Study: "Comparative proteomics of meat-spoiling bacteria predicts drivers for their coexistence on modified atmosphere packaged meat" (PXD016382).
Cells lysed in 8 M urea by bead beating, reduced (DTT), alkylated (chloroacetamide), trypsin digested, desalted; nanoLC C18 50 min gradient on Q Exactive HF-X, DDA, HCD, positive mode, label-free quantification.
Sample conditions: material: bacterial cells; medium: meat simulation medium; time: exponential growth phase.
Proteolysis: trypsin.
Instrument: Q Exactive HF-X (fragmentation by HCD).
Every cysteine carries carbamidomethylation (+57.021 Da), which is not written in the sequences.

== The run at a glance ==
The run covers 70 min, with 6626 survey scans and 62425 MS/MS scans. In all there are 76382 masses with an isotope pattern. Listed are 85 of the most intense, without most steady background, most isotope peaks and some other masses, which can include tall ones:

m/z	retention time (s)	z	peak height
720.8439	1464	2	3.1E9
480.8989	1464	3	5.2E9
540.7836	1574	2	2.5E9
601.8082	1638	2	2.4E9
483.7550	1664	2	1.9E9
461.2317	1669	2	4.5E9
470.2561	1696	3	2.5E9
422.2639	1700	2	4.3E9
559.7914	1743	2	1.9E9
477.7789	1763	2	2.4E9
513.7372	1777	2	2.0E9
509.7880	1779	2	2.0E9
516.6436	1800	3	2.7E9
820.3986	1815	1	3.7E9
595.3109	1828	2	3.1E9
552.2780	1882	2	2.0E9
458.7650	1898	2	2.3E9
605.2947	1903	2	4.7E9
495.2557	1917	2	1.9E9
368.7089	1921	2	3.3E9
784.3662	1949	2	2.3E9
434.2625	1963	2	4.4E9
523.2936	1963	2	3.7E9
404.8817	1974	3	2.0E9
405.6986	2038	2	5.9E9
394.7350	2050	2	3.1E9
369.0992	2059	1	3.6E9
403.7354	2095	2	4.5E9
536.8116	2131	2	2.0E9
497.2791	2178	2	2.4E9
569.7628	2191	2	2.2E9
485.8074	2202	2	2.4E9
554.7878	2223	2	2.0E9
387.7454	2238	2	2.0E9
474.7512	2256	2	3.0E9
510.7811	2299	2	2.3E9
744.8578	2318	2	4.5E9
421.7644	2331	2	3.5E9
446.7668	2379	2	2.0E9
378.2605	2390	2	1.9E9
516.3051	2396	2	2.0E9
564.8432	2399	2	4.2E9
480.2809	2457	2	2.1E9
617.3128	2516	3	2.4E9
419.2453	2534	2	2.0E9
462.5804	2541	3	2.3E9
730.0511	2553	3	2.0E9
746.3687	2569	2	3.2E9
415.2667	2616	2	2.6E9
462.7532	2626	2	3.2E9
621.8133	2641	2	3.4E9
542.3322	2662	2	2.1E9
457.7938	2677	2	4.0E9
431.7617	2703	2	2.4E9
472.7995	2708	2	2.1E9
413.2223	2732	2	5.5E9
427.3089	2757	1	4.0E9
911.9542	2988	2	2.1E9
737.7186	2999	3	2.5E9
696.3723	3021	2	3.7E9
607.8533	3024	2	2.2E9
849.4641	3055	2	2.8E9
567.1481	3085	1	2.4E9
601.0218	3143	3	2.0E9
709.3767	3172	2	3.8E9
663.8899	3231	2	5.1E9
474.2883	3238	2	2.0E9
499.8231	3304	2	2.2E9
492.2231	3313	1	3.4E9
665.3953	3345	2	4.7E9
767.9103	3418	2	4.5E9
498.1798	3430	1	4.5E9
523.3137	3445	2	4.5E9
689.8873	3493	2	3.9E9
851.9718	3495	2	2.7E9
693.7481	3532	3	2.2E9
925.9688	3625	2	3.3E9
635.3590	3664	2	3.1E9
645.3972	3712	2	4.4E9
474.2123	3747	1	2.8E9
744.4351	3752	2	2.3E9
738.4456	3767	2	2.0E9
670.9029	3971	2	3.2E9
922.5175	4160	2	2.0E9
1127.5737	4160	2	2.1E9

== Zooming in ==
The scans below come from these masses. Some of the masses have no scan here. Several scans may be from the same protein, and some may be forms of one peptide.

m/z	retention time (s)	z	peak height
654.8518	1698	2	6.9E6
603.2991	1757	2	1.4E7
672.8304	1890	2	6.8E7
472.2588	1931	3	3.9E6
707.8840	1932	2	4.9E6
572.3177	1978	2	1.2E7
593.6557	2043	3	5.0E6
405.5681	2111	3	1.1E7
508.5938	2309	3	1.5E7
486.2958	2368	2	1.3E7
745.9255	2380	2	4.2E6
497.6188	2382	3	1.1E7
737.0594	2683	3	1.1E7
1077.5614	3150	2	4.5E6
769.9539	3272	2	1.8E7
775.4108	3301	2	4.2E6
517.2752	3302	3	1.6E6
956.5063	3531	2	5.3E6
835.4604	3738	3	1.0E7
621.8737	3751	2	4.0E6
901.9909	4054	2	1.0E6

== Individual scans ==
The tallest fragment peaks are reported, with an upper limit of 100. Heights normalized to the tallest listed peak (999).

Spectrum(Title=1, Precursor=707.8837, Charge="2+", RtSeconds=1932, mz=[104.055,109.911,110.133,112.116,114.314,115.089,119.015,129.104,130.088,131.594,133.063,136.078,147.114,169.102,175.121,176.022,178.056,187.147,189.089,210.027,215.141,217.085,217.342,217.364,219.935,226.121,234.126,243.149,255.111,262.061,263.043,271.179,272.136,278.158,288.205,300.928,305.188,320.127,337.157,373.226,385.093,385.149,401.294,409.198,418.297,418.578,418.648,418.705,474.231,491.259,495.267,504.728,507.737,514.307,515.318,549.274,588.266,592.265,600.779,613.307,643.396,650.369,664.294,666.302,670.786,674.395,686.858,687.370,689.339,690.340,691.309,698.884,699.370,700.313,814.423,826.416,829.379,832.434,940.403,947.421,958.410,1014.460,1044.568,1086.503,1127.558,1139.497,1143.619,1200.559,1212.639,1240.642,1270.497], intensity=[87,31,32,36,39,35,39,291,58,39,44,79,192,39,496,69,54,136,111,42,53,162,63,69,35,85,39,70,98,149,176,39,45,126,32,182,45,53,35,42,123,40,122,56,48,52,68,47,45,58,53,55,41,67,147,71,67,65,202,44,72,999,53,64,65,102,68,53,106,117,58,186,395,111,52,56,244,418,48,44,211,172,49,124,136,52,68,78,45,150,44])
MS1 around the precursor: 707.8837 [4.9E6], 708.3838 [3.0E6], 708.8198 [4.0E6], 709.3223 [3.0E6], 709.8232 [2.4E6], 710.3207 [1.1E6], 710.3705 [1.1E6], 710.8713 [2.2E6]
Suggested sequence: DRVNQQGSELIR
Certainty: confident
Source protein: Rqc2 homolog RqcH (rqcH, A0AAW9JNA7)
Fragment assignments: {"650.369": "y(11)(2+)", "175.121": "y(1)", "699.370": "prec-NH3(2+)", "698.884": "prec-H2O(2+)", "1014.460": "b(9)", "1240.642": "b(11)", "1127.558": "b(10)", "401.294": "y(3)", "674.395": "y(6)", "255.111": "b(2)-NH3", "1143.619": "y(10)", "1044.568": "y(9)", "1212.639": "a(11)", "272.136": "b(2)", "613.307": "b(5)", "507.737": "b(9)(2+)", "271.179": "y(2)-NH3", "288.205": "y(2)"}
Likely interfering peptide: SENKEYQEMMK [z=2] - y(1) 147.114, b(2) 217.085, y(2) 278.158, y(3) 409.198, b(5) 588.266, y(5) 666.302, y(7) 958.410, y(8) 1086.503

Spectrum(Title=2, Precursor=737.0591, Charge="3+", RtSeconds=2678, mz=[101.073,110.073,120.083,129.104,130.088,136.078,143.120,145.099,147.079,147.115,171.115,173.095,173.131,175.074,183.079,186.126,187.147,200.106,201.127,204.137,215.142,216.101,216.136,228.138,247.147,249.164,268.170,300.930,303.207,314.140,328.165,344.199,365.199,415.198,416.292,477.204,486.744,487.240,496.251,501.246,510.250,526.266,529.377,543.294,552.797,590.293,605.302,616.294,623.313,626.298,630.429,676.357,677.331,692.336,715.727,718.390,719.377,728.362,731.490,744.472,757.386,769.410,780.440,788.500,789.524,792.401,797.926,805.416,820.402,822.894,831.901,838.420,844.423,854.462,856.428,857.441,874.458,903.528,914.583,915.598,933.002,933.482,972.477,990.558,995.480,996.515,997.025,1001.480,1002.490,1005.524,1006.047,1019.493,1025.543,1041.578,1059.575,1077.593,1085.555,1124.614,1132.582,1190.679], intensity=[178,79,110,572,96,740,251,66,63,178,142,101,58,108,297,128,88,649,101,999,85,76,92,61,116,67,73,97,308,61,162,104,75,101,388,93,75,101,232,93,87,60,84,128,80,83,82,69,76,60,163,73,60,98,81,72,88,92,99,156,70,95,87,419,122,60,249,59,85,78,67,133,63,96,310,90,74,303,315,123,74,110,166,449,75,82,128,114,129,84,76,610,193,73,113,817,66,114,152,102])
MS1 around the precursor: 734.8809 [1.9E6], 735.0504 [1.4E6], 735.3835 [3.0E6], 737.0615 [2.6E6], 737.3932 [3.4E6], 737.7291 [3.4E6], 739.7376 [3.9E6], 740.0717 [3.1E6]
Suggested sequence: AQQSKPDTYLSSDGTTILVGK
Certainty: confident
Source protein: Rqc2 homolog RqcH (rqcH, A0AAW9JNA7)
Fragment assignments: {"204.137": "y(2)", "1077.593": "y(11)", "136.078": "Imm-Y", "200.106": "b(2)", "1019.493": "b(9)", "129.104": "y(1)-H2O", "990.558": "y(10)", "788.500": "y(8)", "416.292": "y(4)", "856.428": "b(8)", "303.207": "y(3)", "903.528": "y(9)", "183.079": "b(2)-NH3", "147.115": "y(1)", "101.073": "Imm-Q", "630.429": "y(6)", "328.165": "b(3)", "1132.582": "b(10)", "838.420": "b(8)-H2O", "1002.490": "b(9)-H2O iso1", "543.294": "b(5)", "997.025": "y(19)-NH3(2+)", "186.126": "y(2)-H2O", "1001.480": "b(9)-H2O", "1059.575": "y(11)-H2O", "175.074": "internal-SS", "344.199": "internal-QSK", "1190.679": "y(12)", "415.198": "b(4)", "201.127": "internal-LS", "130.088": "y(1)-NH3", "501.246": "b(9)-H2O(2+)", "477.204": "internal-PDTY", "216.136": "internal-SK", "187.147": "internal-TI-CO", "510.250": "b(9)(2+)", "215.142": "internal-TI", "529.377": "y(5)", "590.293": "internal-PDTYL", "216.101": "internal-QS", "933.002": "y(18)-NH3(2+)", "831.901": "b(16)-H2O(2+)", "147.079": "internal-SS-CO", "314.140": "internal-PDT", "526.266": "b(5)-NH3", "173.131": "internal-LS-CO"}

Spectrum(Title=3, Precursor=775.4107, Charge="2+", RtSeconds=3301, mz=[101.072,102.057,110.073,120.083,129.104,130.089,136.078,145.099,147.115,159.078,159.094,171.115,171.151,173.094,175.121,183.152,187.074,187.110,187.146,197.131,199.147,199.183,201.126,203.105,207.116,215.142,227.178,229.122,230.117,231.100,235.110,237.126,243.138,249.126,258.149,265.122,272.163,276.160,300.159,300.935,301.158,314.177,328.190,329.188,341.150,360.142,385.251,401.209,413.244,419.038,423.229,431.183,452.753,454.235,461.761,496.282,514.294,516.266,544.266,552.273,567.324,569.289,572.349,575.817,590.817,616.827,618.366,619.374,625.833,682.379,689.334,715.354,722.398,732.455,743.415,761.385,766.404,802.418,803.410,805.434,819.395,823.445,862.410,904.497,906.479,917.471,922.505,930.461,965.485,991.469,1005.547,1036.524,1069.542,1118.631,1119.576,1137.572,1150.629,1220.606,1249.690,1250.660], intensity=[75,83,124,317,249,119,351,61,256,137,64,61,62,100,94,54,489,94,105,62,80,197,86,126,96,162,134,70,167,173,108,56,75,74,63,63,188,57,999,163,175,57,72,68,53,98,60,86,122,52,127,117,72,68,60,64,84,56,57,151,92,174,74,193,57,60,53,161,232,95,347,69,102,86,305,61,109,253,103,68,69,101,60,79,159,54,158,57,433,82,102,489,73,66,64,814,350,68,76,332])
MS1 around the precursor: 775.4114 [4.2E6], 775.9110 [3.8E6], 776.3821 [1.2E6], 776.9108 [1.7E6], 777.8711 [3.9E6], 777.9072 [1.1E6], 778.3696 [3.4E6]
Suggested sequence: GEILTAYLHEFEK
Certainty: confident
Source protein: Rqc2 homolog RqcH (rqcH, A0AAW9JNA7)
Fragment assignments: {"300.159": "b(3)", "1137.572": "y(9)", "187.074": "b(2)", "1036.524": "y(8)", "965.485": "y(7)", "136.078": "Imm-Y", "689.334": "y(5)", "1250.660": "y(10)", "120.083": "Imm-F", "147.115": "y(1)", "802.418": "y(6)", "129.104": "y(1)-H2O", "625.833": "y(10)(2+)", "199.183": "internal-IL-CO", "272.163": "a(3)", "569.289": "y(9)(2+)", "215.142": "internal-LT", "552.273": "y(4)", "159.078": "a(2)", "227.178": "internal-IL", "423.229": "y(3)", "110.073": "Imm-H", "413.244": "b(4)", "130.089": "y(1)-NH3", "766.404": "prec-H2O(2+)", "235.110": "internal-AY", "187.146": "internal-LT-CO", "173.094": "internal-TA", "207.116": "internal-AY-CO", "682.379": "y(11)(2+)", "567.324": "b(6)-H2O", "514.294": "b(5)", "102.057": "Imm-E", "243.138": "internal-EI", "496.282": "b(5)-H2O", "258.149": "y(2)-H2O", "197.131": "internal-LT-H2O", "145.099": "internal-TA-CO", "385.251": "a(4)", "616.827": "y(10)-H2O(2+)", "276.160": "y(2)"}

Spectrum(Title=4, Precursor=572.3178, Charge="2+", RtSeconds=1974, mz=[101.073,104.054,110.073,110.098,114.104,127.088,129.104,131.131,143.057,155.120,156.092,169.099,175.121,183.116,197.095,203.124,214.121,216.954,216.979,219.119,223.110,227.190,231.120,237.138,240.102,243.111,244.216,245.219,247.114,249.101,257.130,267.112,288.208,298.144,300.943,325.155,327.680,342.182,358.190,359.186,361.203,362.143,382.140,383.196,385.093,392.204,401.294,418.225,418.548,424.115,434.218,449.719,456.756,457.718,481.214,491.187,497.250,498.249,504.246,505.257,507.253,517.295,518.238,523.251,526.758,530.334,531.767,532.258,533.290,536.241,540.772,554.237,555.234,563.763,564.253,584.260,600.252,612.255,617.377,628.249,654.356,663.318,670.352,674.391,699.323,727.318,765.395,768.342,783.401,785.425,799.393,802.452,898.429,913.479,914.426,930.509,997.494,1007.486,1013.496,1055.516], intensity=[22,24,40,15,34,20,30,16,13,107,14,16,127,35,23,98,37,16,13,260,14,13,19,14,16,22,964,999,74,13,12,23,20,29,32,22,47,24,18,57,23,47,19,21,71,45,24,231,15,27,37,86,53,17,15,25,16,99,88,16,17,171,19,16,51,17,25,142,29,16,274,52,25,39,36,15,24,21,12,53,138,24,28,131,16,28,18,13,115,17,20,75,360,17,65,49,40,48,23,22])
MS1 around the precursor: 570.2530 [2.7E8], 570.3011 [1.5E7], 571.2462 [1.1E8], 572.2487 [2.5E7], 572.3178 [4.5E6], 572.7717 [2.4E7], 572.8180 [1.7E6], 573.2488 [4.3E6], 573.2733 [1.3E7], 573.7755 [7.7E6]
Relative to scan 1, this peptide measures about 271.13 Da lighter. Recurring here: scan 1's y(1), y(2), y(3) and y(6). Shifted by that mass: that scan's b(5) to 342.182 (b(3) here).
Suggested sequence: VNQQGSELIR
Certainty: fairly confident
Source protein: Rqc2 homolog RqcH (rqcH, A0AAW9JNA7)
Fragment assignments: {"674.391": "y(6)", "175.121": "y(1)", "802.452": "y(7)", "456.756": "y(8)-H2O(2+)", "930.509": "y(8)", "214.121": "b(2)", "342.182": "b(3)", "401.294": "y(3)", "197.095": "b(2)-NH3", "101.073": "Imm-Q", "325.155": "b(3)-NH3", "288.208": "y(2)", "530.334": "y(4)", "913.479": "y(8)-NH3", "785.425": "y(7)-NH3"}
Likely interfering peptide: M[Oxidation]VDEHVGWR [z=2] - b(2) 247.114, y(2) 361.203, b(3) 362.143, y(3) 418.225, b(4) 491.187, y(4) 517.295, b(5) 628.249, y(5) 654.356, b(6) 727.318, y(6) 783.401, y(7) 898.429, y(8) 997.494

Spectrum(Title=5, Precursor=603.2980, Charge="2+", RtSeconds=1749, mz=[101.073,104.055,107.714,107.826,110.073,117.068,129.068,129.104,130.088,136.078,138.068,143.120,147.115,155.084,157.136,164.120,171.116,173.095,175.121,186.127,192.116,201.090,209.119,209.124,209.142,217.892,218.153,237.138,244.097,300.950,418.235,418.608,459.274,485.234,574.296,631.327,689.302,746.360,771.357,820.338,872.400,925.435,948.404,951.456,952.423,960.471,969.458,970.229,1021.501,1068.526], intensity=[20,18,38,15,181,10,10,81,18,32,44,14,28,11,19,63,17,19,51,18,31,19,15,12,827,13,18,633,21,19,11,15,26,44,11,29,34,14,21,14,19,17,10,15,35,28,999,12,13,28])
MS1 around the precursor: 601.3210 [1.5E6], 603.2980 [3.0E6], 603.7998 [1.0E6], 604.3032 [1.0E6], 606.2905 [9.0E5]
Suggested sequence: HVPTSMNTYR
Certainty: confident
Source protein: Rqc2 homolog RqcH (rqcH, A0AAW9JNA7)
Fragment assignments: {"969.458": "y(8)", "209.142": "a(2)", "237.138": "b(2)", "110.073": "Imm-H", "175.121": "y(1)", "485.234": "y(8)(2+)", "952.423": "y(8)-NH3", "136.078": "Imm-Y", "1068.526": "y(9)", "771.357": "y(6)", "872.400": "y(7)", "104.055": "Imm-M", "951.456": "y(8)-H2O"}

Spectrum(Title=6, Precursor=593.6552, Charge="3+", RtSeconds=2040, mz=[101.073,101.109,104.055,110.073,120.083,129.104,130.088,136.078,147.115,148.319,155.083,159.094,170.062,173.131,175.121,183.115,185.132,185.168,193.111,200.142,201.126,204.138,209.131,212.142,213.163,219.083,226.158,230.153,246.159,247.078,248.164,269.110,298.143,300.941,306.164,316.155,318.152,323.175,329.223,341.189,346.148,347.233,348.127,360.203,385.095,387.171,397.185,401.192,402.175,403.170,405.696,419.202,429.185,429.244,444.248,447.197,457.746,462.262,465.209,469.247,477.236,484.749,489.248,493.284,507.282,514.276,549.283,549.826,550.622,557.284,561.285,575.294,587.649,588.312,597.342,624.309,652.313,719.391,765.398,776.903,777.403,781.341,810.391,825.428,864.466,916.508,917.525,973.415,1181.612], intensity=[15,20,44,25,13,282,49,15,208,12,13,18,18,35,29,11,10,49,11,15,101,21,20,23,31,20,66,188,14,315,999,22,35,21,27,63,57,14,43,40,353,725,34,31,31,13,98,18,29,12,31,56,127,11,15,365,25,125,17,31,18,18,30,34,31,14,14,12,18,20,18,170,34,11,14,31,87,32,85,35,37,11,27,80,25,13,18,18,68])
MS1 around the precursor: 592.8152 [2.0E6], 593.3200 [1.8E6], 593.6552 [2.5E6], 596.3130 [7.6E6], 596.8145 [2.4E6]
Suggested sequence: KPN[Deamidated]GAKPGYVIYEGQR picked at isotope +1
Certainty: fairly confident
Source protein: Rqc2 homolog RqcH (rqcH, A0AAW9JNA7)
Fragment assignments: {"652.313": "y(5)", "765.398": "y(6)", "825.428": "y(15)(2+)", "1181.612": "y(10)", "226.158": "b(2)", "341.189": "b(3)", "777.403": "y(14)(2+) iso1", "776.903": "y(14)(2+)", "587.649": "prec-NH3(3+)", "719.391": "y(13)(2+)", "360.203": "y(3)", "469.247": "b(5)", "507.282": "b(10)(2+)", "489.248": "y(4)", "175.121": "y(1)", "457.746": "b(9)(2+)", "864.466": "y(7)", "209.131": "b(2)-NH3", "101.109": "a(1)", "550.622": "y(15)(3+)", "101.073": "Imm-Q", "136.078": "Imm-Y", "514.276": "y(8)(2+)", "597.342": "b(6)", "323.175": "b(3)-H2O"}

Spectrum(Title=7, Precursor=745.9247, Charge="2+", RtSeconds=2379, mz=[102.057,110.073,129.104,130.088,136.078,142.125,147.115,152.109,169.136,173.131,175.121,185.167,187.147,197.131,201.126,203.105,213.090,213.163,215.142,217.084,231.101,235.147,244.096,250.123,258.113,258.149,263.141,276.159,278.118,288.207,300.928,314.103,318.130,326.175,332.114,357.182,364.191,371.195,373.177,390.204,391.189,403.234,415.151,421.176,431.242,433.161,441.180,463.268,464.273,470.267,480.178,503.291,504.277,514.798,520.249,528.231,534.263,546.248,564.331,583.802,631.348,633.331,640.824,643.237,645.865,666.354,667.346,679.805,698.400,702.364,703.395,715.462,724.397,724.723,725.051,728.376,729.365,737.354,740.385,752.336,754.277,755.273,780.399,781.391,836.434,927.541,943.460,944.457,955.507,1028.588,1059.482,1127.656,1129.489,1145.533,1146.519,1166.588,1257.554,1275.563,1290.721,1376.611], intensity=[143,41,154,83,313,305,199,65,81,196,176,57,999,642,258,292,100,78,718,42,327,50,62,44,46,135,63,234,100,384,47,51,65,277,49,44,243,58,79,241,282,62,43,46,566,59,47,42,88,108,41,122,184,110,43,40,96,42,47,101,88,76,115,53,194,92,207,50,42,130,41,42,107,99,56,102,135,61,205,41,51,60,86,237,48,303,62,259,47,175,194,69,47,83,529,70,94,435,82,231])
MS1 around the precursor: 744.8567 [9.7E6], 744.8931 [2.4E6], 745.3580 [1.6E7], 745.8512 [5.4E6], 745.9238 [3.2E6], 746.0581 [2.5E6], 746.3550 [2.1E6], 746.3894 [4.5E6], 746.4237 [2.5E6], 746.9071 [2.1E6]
Suggested sequence: TVYVTPDKELVAR
Certainty: fairly confident
Source protein: Rqc2 homolog RqcH (rqcH, A0AAW9JNA7)
Fragment assignments: {"136.078": "Imm-Y", "927.541": "y(8)", "201.126": "b(2)", "364.191": "b(3)", "173.131": "a(2)", "645.865": "y(11)(2+)", "175.121": "y(1)", "1028.588": "y(9)", "102.057": "Imm-E", "514.798": "y(9)(2+)", "464.273": "y(8)(2+)", "1290.721": "y(11)", "1127.656": "y(10)", "564.331": "y(10)(2+)", "715.462": "y(6)"}
Likely interfering peptide: ITESDYNYINEK [z=2] - y(1) 147.115, b(2) 215.142, y(2) 276.159, y(3) 390.204, y(4) 503.291, b(5) 546.248, y(5) 666.354, y(6) 780.399, y(7) 943.460, y(9) 1145.533

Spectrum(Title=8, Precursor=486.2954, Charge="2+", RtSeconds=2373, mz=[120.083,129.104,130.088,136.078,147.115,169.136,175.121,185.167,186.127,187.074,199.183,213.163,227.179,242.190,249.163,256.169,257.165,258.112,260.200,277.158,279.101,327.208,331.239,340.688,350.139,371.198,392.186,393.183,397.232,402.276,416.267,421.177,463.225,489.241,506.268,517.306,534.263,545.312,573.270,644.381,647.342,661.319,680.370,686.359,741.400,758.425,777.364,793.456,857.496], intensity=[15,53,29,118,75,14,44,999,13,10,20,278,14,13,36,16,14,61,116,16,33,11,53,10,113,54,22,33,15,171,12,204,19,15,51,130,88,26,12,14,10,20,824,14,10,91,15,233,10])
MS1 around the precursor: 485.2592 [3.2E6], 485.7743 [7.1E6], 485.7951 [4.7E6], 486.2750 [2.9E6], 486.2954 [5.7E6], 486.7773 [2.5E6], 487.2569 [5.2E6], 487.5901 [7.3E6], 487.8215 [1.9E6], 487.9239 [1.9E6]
Suggested sequence: LVNVELQR picked at isotope +1
Certainty: fairly confident
Source protein: Rqc2 homolog RqcH (rqcH, A0AAW9JNA7)
Fragment assignments: {"185.167": "a(2)", "213.163": "b(2)", "758.425": "y(6)", "371.198": "internal-ELQ", "175.121": "y(1)", "545.312": "y(4)", "644.381": "y(5)", "416.267": "y(3)", "327.208": "b(3)", "857.496": "y(7)", "741.400": "y(6)-NH3"}

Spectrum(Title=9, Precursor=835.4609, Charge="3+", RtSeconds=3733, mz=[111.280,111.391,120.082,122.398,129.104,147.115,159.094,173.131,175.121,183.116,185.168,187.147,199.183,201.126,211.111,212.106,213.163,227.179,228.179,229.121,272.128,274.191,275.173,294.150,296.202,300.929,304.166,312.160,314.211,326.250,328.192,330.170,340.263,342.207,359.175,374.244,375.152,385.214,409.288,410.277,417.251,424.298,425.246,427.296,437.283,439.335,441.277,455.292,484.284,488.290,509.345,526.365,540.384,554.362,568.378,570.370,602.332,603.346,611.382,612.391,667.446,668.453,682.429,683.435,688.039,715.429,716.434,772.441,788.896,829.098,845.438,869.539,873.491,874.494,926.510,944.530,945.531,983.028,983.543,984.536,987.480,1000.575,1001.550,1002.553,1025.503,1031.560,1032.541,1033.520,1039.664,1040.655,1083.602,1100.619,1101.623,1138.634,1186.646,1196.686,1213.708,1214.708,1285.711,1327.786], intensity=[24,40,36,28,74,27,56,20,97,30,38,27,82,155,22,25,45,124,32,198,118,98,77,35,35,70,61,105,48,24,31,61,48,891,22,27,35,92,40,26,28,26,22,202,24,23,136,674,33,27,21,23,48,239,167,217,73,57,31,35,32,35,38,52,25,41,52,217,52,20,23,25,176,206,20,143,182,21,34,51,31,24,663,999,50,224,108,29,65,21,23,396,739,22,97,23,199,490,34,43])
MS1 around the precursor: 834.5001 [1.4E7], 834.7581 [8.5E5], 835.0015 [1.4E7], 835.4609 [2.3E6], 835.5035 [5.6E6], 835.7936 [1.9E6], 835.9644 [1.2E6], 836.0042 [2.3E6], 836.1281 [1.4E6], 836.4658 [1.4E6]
Suggested sequence: EVTLPNFYDEEKPLLITLDVR
Certainty: fairly confident
Source protein: Rqc2 homolog RqcH (rqcH, A0AAW9JNA7)
Fragment assignments: {"1031.560": "y(17)(2+)", "229.121": "b(2)", "201.126": "a(2)", "312.160": "b(3)-H2O", "274.191": "y(2)", "175.121": "y(1)", "1039.664": "y(9)", "330.170": "b(3)", "716.434": "y(6)", "120.082": "Imm-F", "425.246": "b(4)-H2O", "211.111": "b(2)-H2O", "1138.634": "y(19)(2+)", "983.028": "y(16)(2+)"}
Likely interfering peptide: IDLIIVGATGLNAIER [z=2] - y(2) 304.166, b(3) 342.207, y(3) 417.251, b(4) 455.292, y(4) 488.290, b(5) 568.378, y(5) 602.332, b(6) 667.446, y(7) 772.441, y(8) 873.491, y(9) 944.530, y(10) 1001.550, y(11) 1100.619, y(12) 1213.708

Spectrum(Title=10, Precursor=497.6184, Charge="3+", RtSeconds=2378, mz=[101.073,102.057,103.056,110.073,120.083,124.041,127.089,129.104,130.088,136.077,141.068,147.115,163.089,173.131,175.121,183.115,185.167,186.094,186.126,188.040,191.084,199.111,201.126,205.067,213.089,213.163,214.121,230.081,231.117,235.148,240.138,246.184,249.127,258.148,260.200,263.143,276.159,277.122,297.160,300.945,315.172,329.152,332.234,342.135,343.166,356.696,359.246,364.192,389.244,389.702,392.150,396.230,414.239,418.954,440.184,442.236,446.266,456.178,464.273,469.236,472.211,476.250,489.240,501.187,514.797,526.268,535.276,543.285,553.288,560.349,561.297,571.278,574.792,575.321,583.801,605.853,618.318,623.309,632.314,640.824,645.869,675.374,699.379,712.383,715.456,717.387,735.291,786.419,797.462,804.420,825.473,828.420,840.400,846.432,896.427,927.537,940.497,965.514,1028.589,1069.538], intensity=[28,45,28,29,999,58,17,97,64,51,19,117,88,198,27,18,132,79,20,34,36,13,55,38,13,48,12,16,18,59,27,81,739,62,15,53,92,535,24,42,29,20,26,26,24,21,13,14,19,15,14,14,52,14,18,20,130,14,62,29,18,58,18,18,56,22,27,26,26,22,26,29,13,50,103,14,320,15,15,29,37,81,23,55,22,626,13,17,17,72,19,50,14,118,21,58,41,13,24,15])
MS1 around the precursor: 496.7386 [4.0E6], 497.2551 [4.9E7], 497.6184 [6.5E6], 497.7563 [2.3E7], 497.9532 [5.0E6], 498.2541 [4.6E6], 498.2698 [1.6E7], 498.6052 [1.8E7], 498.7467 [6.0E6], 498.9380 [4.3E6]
The same neutral mass as scan 7, at another charge and at about the same time. Recurring here: that scan's b(3), y(1), y(6), y(8), y(8)(2+), y(9), y(9)(2+) and y(11)(2+).
Suggested sequence: TVYVTPDKELVAR
Certainty: fairly confident
Source protein: Rqc2 homolog RqcH (rqcH, A0AAW9JNA7)
Fragment assignments: {"173.131": "a(2)", "464.273": "y(8)(2+)", "927.537": "y(8)", "514.797": "y(9)(2+)", "201.126": "b(2)", "136.077": "Imm-Y", "102.057": "Imm-E", "645.869": "y(11)(2+)", "175.121": "y(1)", "1028.589": "y(9)", "715.456": "y(6)", "183.115": "b(2)-H2O", "364.192": "b(3)"}
Likely interfering peptide: LVNPEDIHSEAIR [z=3] - b(2) 213.163, y(3) 359.246, y(5) 575.321, y(6) 712.383, y(7) 825.473, y(8) 940.497, y(9) 1069.538

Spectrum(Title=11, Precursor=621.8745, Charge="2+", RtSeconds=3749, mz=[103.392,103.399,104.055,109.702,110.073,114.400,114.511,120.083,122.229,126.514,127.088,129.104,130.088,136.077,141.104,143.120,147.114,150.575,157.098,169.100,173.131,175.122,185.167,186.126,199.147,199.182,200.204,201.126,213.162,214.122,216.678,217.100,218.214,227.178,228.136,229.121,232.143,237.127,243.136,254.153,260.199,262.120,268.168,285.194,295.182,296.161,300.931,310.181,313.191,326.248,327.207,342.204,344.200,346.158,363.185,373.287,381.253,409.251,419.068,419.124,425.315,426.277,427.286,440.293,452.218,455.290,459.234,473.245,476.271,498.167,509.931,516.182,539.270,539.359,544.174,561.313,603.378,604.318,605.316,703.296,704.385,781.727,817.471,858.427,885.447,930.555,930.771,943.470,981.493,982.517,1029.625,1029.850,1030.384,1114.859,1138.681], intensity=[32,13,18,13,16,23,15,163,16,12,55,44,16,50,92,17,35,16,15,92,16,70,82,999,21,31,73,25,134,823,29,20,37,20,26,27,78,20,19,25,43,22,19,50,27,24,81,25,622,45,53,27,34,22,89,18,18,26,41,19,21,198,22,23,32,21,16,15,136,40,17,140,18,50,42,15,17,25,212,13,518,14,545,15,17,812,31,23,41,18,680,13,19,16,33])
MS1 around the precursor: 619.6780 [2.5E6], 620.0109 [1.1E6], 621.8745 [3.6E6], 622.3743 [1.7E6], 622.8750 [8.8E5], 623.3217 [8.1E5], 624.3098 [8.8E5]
Suggested sequence: NVVLIVELMGR
Certainty: confident
Source protein: Rqc2 homolog RqcH (rqcH, A0AAW9JNA7)
Fragment assignments: {"186.126": "a(2)", "214.122": "b(2)", "930.555": "y(8)", "1029.625": "y(9)", "313.191": "b(3)", "817.471": "y(7)", "704.385": "y(6)", "605.316": "y(5)", "426.277": "b(4)", "476.271": "y(4)", "213.162": "internal-VL", "363.185": "y(3)", "185.167": "internal-VL-CO", "232.143": "y(2)", "175.122": "y(1)", "539.359": "b(5)", "285.194": "a(3)", "326.248": "internal-VLI", "199.182": "internal-LI-CO", "229.121": "internal-VE", "342.204": "internal-IVE", "295.182": "b(3)-H2O", "409.251": "b(4)-NH3", "201.126": "internal-VE-CO", "296.161": "b(3)-NH3", "346.158": "y(3)-NH3", "199.147": "internal-VV", "425.315": "internal-VVLI", "455.290": "internal-LIVE", "227.178": "internal-LI", "243.136": "internal-EL", "104.055": "Imm-M", "473.245": "internal-VELM"}

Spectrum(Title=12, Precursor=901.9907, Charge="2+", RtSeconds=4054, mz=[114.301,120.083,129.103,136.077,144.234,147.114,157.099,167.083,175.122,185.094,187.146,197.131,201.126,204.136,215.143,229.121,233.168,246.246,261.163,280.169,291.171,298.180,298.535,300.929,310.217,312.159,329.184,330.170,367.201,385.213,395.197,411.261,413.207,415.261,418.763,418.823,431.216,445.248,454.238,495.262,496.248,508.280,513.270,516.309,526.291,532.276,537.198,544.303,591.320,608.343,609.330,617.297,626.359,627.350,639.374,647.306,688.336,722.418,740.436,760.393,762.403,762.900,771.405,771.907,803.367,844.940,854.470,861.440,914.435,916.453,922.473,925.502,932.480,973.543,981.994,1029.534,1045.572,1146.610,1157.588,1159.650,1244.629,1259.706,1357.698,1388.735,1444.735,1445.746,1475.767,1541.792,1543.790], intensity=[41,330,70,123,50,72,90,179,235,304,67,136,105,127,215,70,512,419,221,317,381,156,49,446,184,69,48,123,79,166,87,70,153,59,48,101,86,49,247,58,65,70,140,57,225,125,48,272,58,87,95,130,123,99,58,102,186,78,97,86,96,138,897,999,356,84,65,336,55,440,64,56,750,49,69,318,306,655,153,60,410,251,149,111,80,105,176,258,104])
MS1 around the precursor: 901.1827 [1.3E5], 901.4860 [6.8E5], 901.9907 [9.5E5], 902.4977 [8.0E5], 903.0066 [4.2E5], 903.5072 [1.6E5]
Suggested sequence: LFPSLSQLLDAYYSGK picked at isotope +1
Certainty: confident
Source protein: Rqc2 homolog RqcH (rqcH, A0AAW9JNA7)
Fragment assignments: {"771.907": "y(14)(2+) iso1", "771.405": "y(14)(2+)", "233.168": "a(2)", "916.453": "y(8)", "1244.629": "y(11)", "291.171": "y(3)", "803.367": "y(7)", "120.083": "Imm-F", "1029.534": "y(9)", "280.169": "internal-PSL-H2O", "1541.792": "y(14)", "454.238": "y(4)", "261.163": "b(2)", "688.336": "y(6)", "385.213": "internal-PSLS", "298.180": "internal-PSL", "1157.588": "y(10)", "1357.698": "y(12)", "513.270": "internal-PSLSQ", "762.900": "y(14)-NH3(2+)", "617.297": "y(5)", "204.136": "y(2)", "136.077": "Imm-Y", "626.359": "internal-PSLSQL", "1445.746": "y(13) iso1", "627.350": "b(6)-H2O", "762.403": "y(14)-H2O(2+)", "844.940": "y(15)(2+)", "1444.735": "y(13)", "147.114": "y(1)", "129.103": "y(1)-H2O", "445.248": "b(4)", "329.184": "internal-LSQ"}

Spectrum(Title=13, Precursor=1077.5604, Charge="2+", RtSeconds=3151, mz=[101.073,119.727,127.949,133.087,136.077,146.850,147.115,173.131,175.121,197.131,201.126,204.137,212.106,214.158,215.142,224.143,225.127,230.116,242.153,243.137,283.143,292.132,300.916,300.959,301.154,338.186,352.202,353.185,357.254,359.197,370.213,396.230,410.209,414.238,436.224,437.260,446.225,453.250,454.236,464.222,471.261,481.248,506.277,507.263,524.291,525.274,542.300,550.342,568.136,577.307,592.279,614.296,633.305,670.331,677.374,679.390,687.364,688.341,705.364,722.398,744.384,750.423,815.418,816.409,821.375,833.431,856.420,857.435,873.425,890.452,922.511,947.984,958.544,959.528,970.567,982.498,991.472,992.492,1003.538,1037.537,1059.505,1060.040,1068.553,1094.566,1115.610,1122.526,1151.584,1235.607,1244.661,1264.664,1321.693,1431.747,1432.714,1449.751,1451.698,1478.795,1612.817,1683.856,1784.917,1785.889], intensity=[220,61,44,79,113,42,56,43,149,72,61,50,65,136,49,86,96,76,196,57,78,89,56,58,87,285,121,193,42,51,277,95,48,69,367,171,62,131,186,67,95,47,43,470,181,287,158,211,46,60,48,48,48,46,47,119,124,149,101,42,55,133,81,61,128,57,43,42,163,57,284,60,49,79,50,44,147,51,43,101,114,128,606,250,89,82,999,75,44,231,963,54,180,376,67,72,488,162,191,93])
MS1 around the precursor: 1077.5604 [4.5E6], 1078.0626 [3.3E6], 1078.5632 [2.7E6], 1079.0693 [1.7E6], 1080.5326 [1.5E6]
Suggested sequence: QLQTAYQGLGGDTAAELVYR
Certainty: confident
Source protein: Rqc2 homolog RqcH (rqcH, A0AAW9JNA7)
Fragment assignments: {"1151.584": "y(11)", "1321.693": "y(13)", "1068.553": "prec-H2O(2+)", "1612.817": "y(15)", "1449.751": "y(14)", "525.274": "b(5)-NH3", "338.186": "y(2)", "922.511": "y(8)", "370.213": "b(3)", "1094.566": "y(10)", "1264.664": "y(12)", "101.073": "a(1)", "550.342": "y(4)", "242.153": "b(2)", "353.185": "b(3)-NH3", "1784.917": "y(17)", "454.236": "b(4)-NH3", "524.291": "b(5)-H2O", "1432.714": "y(14)-NH3", "437.260": "y(3)", "873.425": "b(8)-NH3", "1683.856": "y(16)", "542.300": "b(5)", "688.341": "b(6)-NH3", "175.121": "y(1)", "214.158": "a(2)", "750.423": "y(6)", "453.250": "b(4)-H2O", "352.202": "b(3)-H2O", "679.390": "y(5)", "136.077": "Imm-Y", "705.364": "b(6)", "1037.537": "y(9)", "225.127": "b(2)-NH3", "471.261": "b(4)", "292.132": "internal-YQ", "301.154": "internal-QTA", "224.143": "b(2)-H2O", "815.418": "b(7)-H2O", "283.143": "internal-QTA-H2O", "230.116": "internal-QT", "414.238": "internal-LQTA", "464.222": "internal-QTAY", "212.106": "internal-QT-H2O", "947.984": "y(18)-H2O(2+)", "243.137": "internal-EL", "890.452": "b(8)", "833.431": "b(7)", "1431.747": "y(14)-H2O", "215.142": "internal-EL-CO", "677.374": "a(6)", "1003.538": "b(9)"}

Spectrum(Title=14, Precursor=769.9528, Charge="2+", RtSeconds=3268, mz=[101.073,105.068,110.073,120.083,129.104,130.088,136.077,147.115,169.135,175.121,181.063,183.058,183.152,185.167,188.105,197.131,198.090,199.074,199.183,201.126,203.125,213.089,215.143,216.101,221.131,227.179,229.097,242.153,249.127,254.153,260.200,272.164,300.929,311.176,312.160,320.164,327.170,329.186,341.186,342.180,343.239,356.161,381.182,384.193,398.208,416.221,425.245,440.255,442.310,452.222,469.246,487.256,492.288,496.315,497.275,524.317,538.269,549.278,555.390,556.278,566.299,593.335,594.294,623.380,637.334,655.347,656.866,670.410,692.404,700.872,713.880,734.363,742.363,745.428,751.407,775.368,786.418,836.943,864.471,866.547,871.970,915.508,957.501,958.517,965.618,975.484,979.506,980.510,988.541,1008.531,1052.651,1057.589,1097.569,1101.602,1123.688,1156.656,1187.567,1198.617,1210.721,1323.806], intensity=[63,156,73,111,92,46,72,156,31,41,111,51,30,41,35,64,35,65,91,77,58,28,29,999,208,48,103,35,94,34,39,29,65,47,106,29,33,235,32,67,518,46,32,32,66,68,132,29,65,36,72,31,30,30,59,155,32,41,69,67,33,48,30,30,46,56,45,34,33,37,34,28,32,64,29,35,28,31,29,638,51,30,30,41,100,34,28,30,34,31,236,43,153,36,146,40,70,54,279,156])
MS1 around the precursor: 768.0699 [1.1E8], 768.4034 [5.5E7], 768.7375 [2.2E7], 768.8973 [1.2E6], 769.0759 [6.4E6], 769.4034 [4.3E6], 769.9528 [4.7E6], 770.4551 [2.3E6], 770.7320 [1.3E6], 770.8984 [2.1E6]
Suggested sequence: SQLSASVPVDLVPVK
Certainty: confident
Source protein: Rqc2 homolog RqcH (rqcH, A0AAW9JNA7)
Fragment assignments: {"216.101": "b(2)", "866.547": "y(8)", "343.239": "y(3)", "1210.721": "y(12)", "1052.651": "y(10)", "329.186": "b(3)", "1323.806": "y(13)", "147.115": "y(1)", "524.317": "internal-PVDLV", "1123.688": "y(11)", "425.245": "internal-PVDL", "312.160": "b(3)-NH3", "965.618": "y(9)", "129.104": "y(1)-H2O", "201.126": "internal-LS", "469.246": "b(5)-H2O", "555.390": "y(5)", "416.221": "b(4)", "556.278": "b(6)-H2O", "398.208": "b(4)-H2O", "442.310": "y(4)", "199.074": "b(2)-NH3", "197.131": "internal-VP", "101.073": "Imm-Q", "655.347": "b(7)-H2O", "311.176": "b(3)-H2O", "130.088": "y(1)-NH3", "188.105": "a(2)", "198.090": "b(2)-H2O", "242.153": "internal-QL", "254.153": "internal-LSA-H2O", "487.256": "b(5)", "169.135": "internal-VP-CO", "272.164": "internal-LSA"}

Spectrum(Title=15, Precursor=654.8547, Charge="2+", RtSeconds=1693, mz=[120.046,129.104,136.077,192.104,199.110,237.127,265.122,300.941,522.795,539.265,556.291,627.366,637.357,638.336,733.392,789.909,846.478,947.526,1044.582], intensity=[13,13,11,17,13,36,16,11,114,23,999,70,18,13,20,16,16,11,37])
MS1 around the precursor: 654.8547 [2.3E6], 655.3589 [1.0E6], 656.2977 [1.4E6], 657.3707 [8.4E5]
Suggested sequence: YTPTLTENNKK
Certainty: fairly confident
Source protein: Rqc2 homolog RqcH (rqcH, A0AAW9JNA7)
Fragment assignments: {"522.795": "y(9)(2+)", "1044.582": "y(9)", "237.127": "a(2)", "733.392": "y(6)", "846.478": "y(7)", "265.122": "b(2)", "129.104": "y(1)-H2O", "136.077": "Imm-Y", "947.526": "y(8)"}

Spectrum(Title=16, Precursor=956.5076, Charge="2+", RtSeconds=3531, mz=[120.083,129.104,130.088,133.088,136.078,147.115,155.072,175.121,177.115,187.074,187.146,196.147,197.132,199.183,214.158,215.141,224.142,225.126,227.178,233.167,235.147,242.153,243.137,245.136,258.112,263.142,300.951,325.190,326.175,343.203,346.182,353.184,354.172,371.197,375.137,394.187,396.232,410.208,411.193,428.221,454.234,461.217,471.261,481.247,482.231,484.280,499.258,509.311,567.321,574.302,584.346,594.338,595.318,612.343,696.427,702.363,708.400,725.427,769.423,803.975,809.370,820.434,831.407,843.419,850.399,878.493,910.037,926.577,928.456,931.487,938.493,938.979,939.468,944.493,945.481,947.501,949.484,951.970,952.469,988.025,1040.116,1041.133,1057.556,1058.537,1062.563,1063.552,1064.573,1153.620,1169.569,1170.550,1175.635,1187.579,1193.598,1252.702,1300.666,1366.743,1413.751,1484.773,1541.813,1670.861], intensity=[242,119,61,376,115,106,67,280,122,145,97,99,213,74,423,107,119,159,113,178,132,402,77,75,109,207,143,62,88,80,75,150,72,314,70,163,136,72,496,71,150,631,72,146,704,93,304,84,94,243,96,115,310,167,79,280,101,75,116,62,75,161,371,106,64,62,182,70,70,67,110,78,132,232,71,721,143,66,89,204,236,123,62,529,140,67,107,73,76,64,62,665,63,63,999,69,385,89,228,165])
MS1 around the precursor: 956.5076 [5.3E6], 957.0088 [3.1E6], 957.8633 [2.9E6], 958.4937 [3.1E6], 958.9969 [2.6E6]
Suggested sequence: QLEGAILENIEQIGNDR
Certainty: confident
Source protein: Rqc2 homolog RqcH (rqcH, A0AAW9JNA7)
Fragment assignments: {"1300.666": "y(11)", "947.501": "prec-H2O(2+)", "482.231": "b(5)-NH3", "1187.579": "y(10)", "461.217": "y(4)", "1058.537": "y(9)", "411.193": "b(4)-NH3", "214.158": "a(2)", "242.153": "b(2)", "1413.751": "y(12)", "831.407": "y(7)", "371.197": "b(3)", "595.318": "b(6)-NH3", "499.258": "b(5)", "702.363": "y(6)", "175.121": "y(1)", "574.302": "y(5)", "944.493": "y(8)", "1541.813": "y(14)", "612.343": "b(6)", "1670.861": "y(15)", "225.126": "b(2)-NH3", "353.184": "b(3)-H2O", "481.247": "b(5)-H2O", "187.074": "internal-EG", "224.142": "b(2)-H2O", "594.338": "b(6)-H2O", "227.178": "internal-IL", "258.112": "internal-EQ", "1064.573": "b(10)-NH3", "215.141": "internal-LE-CO", "708.400": "b(7)-NH3", "584.346": "a(6)", "484.280": "internal-IEQI", "343.203": "a(3)", "243.137": "internal-LE", "1169.569": "y(10)-H2O", "725.427": "b(7)", "199.183": "internal-IL-CO", "354.172": "b(3)-NH3", "410.208": "b(4)-H2O", "471.261": "a(5)", "428.221": "b(4)", "1170.550": "y(10)-NH3"}

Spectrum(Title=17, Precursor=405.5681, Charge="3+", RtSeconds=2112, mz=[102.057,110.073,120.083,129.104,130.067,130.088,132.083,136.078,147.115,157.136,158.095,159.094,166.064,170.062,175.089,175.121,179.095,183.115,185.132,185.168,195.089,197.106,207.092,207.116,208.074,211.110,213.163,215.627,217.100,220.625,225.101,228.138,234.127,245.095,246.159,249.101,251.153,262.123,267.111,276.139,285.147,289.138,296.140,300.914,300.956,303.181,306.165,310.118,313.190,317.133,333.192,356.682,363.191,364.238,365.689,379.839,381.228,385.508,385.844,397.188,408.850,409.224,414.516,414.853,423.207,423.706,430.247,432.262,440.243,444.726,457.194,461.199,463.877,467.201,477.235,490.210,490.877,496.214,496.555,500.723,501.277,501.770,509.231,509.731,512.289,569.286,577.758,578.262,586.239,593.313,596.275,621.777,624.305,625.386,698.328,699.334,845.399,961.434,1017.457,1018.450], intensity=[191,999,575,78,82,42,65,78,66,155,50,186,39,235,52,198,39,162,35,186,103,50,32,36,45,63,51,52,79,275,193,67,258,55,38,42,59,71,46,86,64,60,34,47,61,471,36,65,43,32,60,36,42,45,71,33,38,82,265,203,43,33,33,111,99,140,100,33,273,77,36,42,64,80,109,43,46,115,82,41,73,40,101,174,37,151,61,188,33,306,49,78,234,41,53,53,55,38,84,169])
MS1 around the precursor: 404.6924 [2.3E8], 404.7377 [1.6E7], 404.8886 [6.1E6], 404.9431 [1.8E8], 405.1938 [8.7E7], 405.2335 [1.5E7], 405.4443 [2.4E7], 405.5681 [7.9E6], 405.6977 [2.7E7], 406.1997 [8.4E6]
Suggested sequence: VLLSAHPSYAR picked at isotope +1
Certainty: fairly confident
Source protein: Rqc2 homolog RqcH (rqcH, A0AAW9JNA7)
Fragment assignments: {"110.073": "Imm-H", "593.313": "y(5)", "175.121": "y(1)", "185.168": "a(2)", "136.078": "Imm-Y", "444.726": "y(8)(2+)", "365.689": "y(6)(2+)", "213.163": "b(2)", "158.095": "y(1)-NH3", "246.159": "y(2)", "356.682": "y(6)-H2O(2+)", "296.140": "internal-SAH", "409.224": "y(3)"}

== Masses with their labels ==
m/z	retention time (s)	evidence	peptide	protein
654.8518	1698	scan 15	YTPTLTENNKK	rqcH
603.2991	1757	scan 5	HVPTSMNTYR	rqcH
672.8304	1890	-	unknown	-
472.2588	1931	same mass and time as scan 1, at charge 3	DRVNQQGSELIR	rqcH
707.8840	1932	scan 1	DRVNQQGSELIR	rqcH
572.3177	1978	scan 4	VNQQGSELIR	rqcH
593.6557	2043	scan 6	KPN[Deamidated]GAKPGYVIYEGQR picked at isotope +1	rqcH
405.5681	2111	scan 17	VLLSAHPSYAR picked at isotope +1	rqcH
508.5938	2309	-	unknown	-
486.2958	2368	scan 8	LVNVELQR picked at isotope +1	rqcH
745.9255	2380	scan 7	TVYVTPDKELVAR	rqcH
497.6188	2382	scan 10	TVYVTPDKELVAR	rqcH
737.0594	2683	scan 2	AQQSKPDTYLSSDGTTILVGK	rqcH
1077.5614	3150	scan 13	QLQTAYQGLGGDTAAELVYR	rqcH
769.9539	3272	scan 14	SQLSASVPVDLVPVK	rqcH
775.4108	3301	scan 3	GEILTAYLHEFEK	rqcH
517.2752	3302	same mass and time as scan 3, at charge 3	GEILTAYLHEFEK	rqcH
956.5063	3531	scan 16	QLEGAILENIEQIGNDR	rqcH
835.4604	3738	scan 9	EVTLPNFYDEEKPLLITLDVR	rqcH
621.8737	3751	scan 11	NVVLIVELMGR	rqcH
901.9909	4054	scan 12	LFPSLSQLLDAYYSGK picked at isotope +1	rqcH

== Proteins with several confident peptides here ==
- Scans 1, 2, 3, 4, 5, 6, 7, 8, 9, 10, 11, 12, 13, 14, 15, 16 and 17: 16 peptides of Rqc2 homolog RqcH (rqcH, A0AAW9JNA7). These scans cover residues 48-58, 82-98, 115-125, 145-154, 196-215, 239-249, 266-281, 285-304, 329-341, 345-365, 443-463, 518-532 and 536-564 of its 569 residues.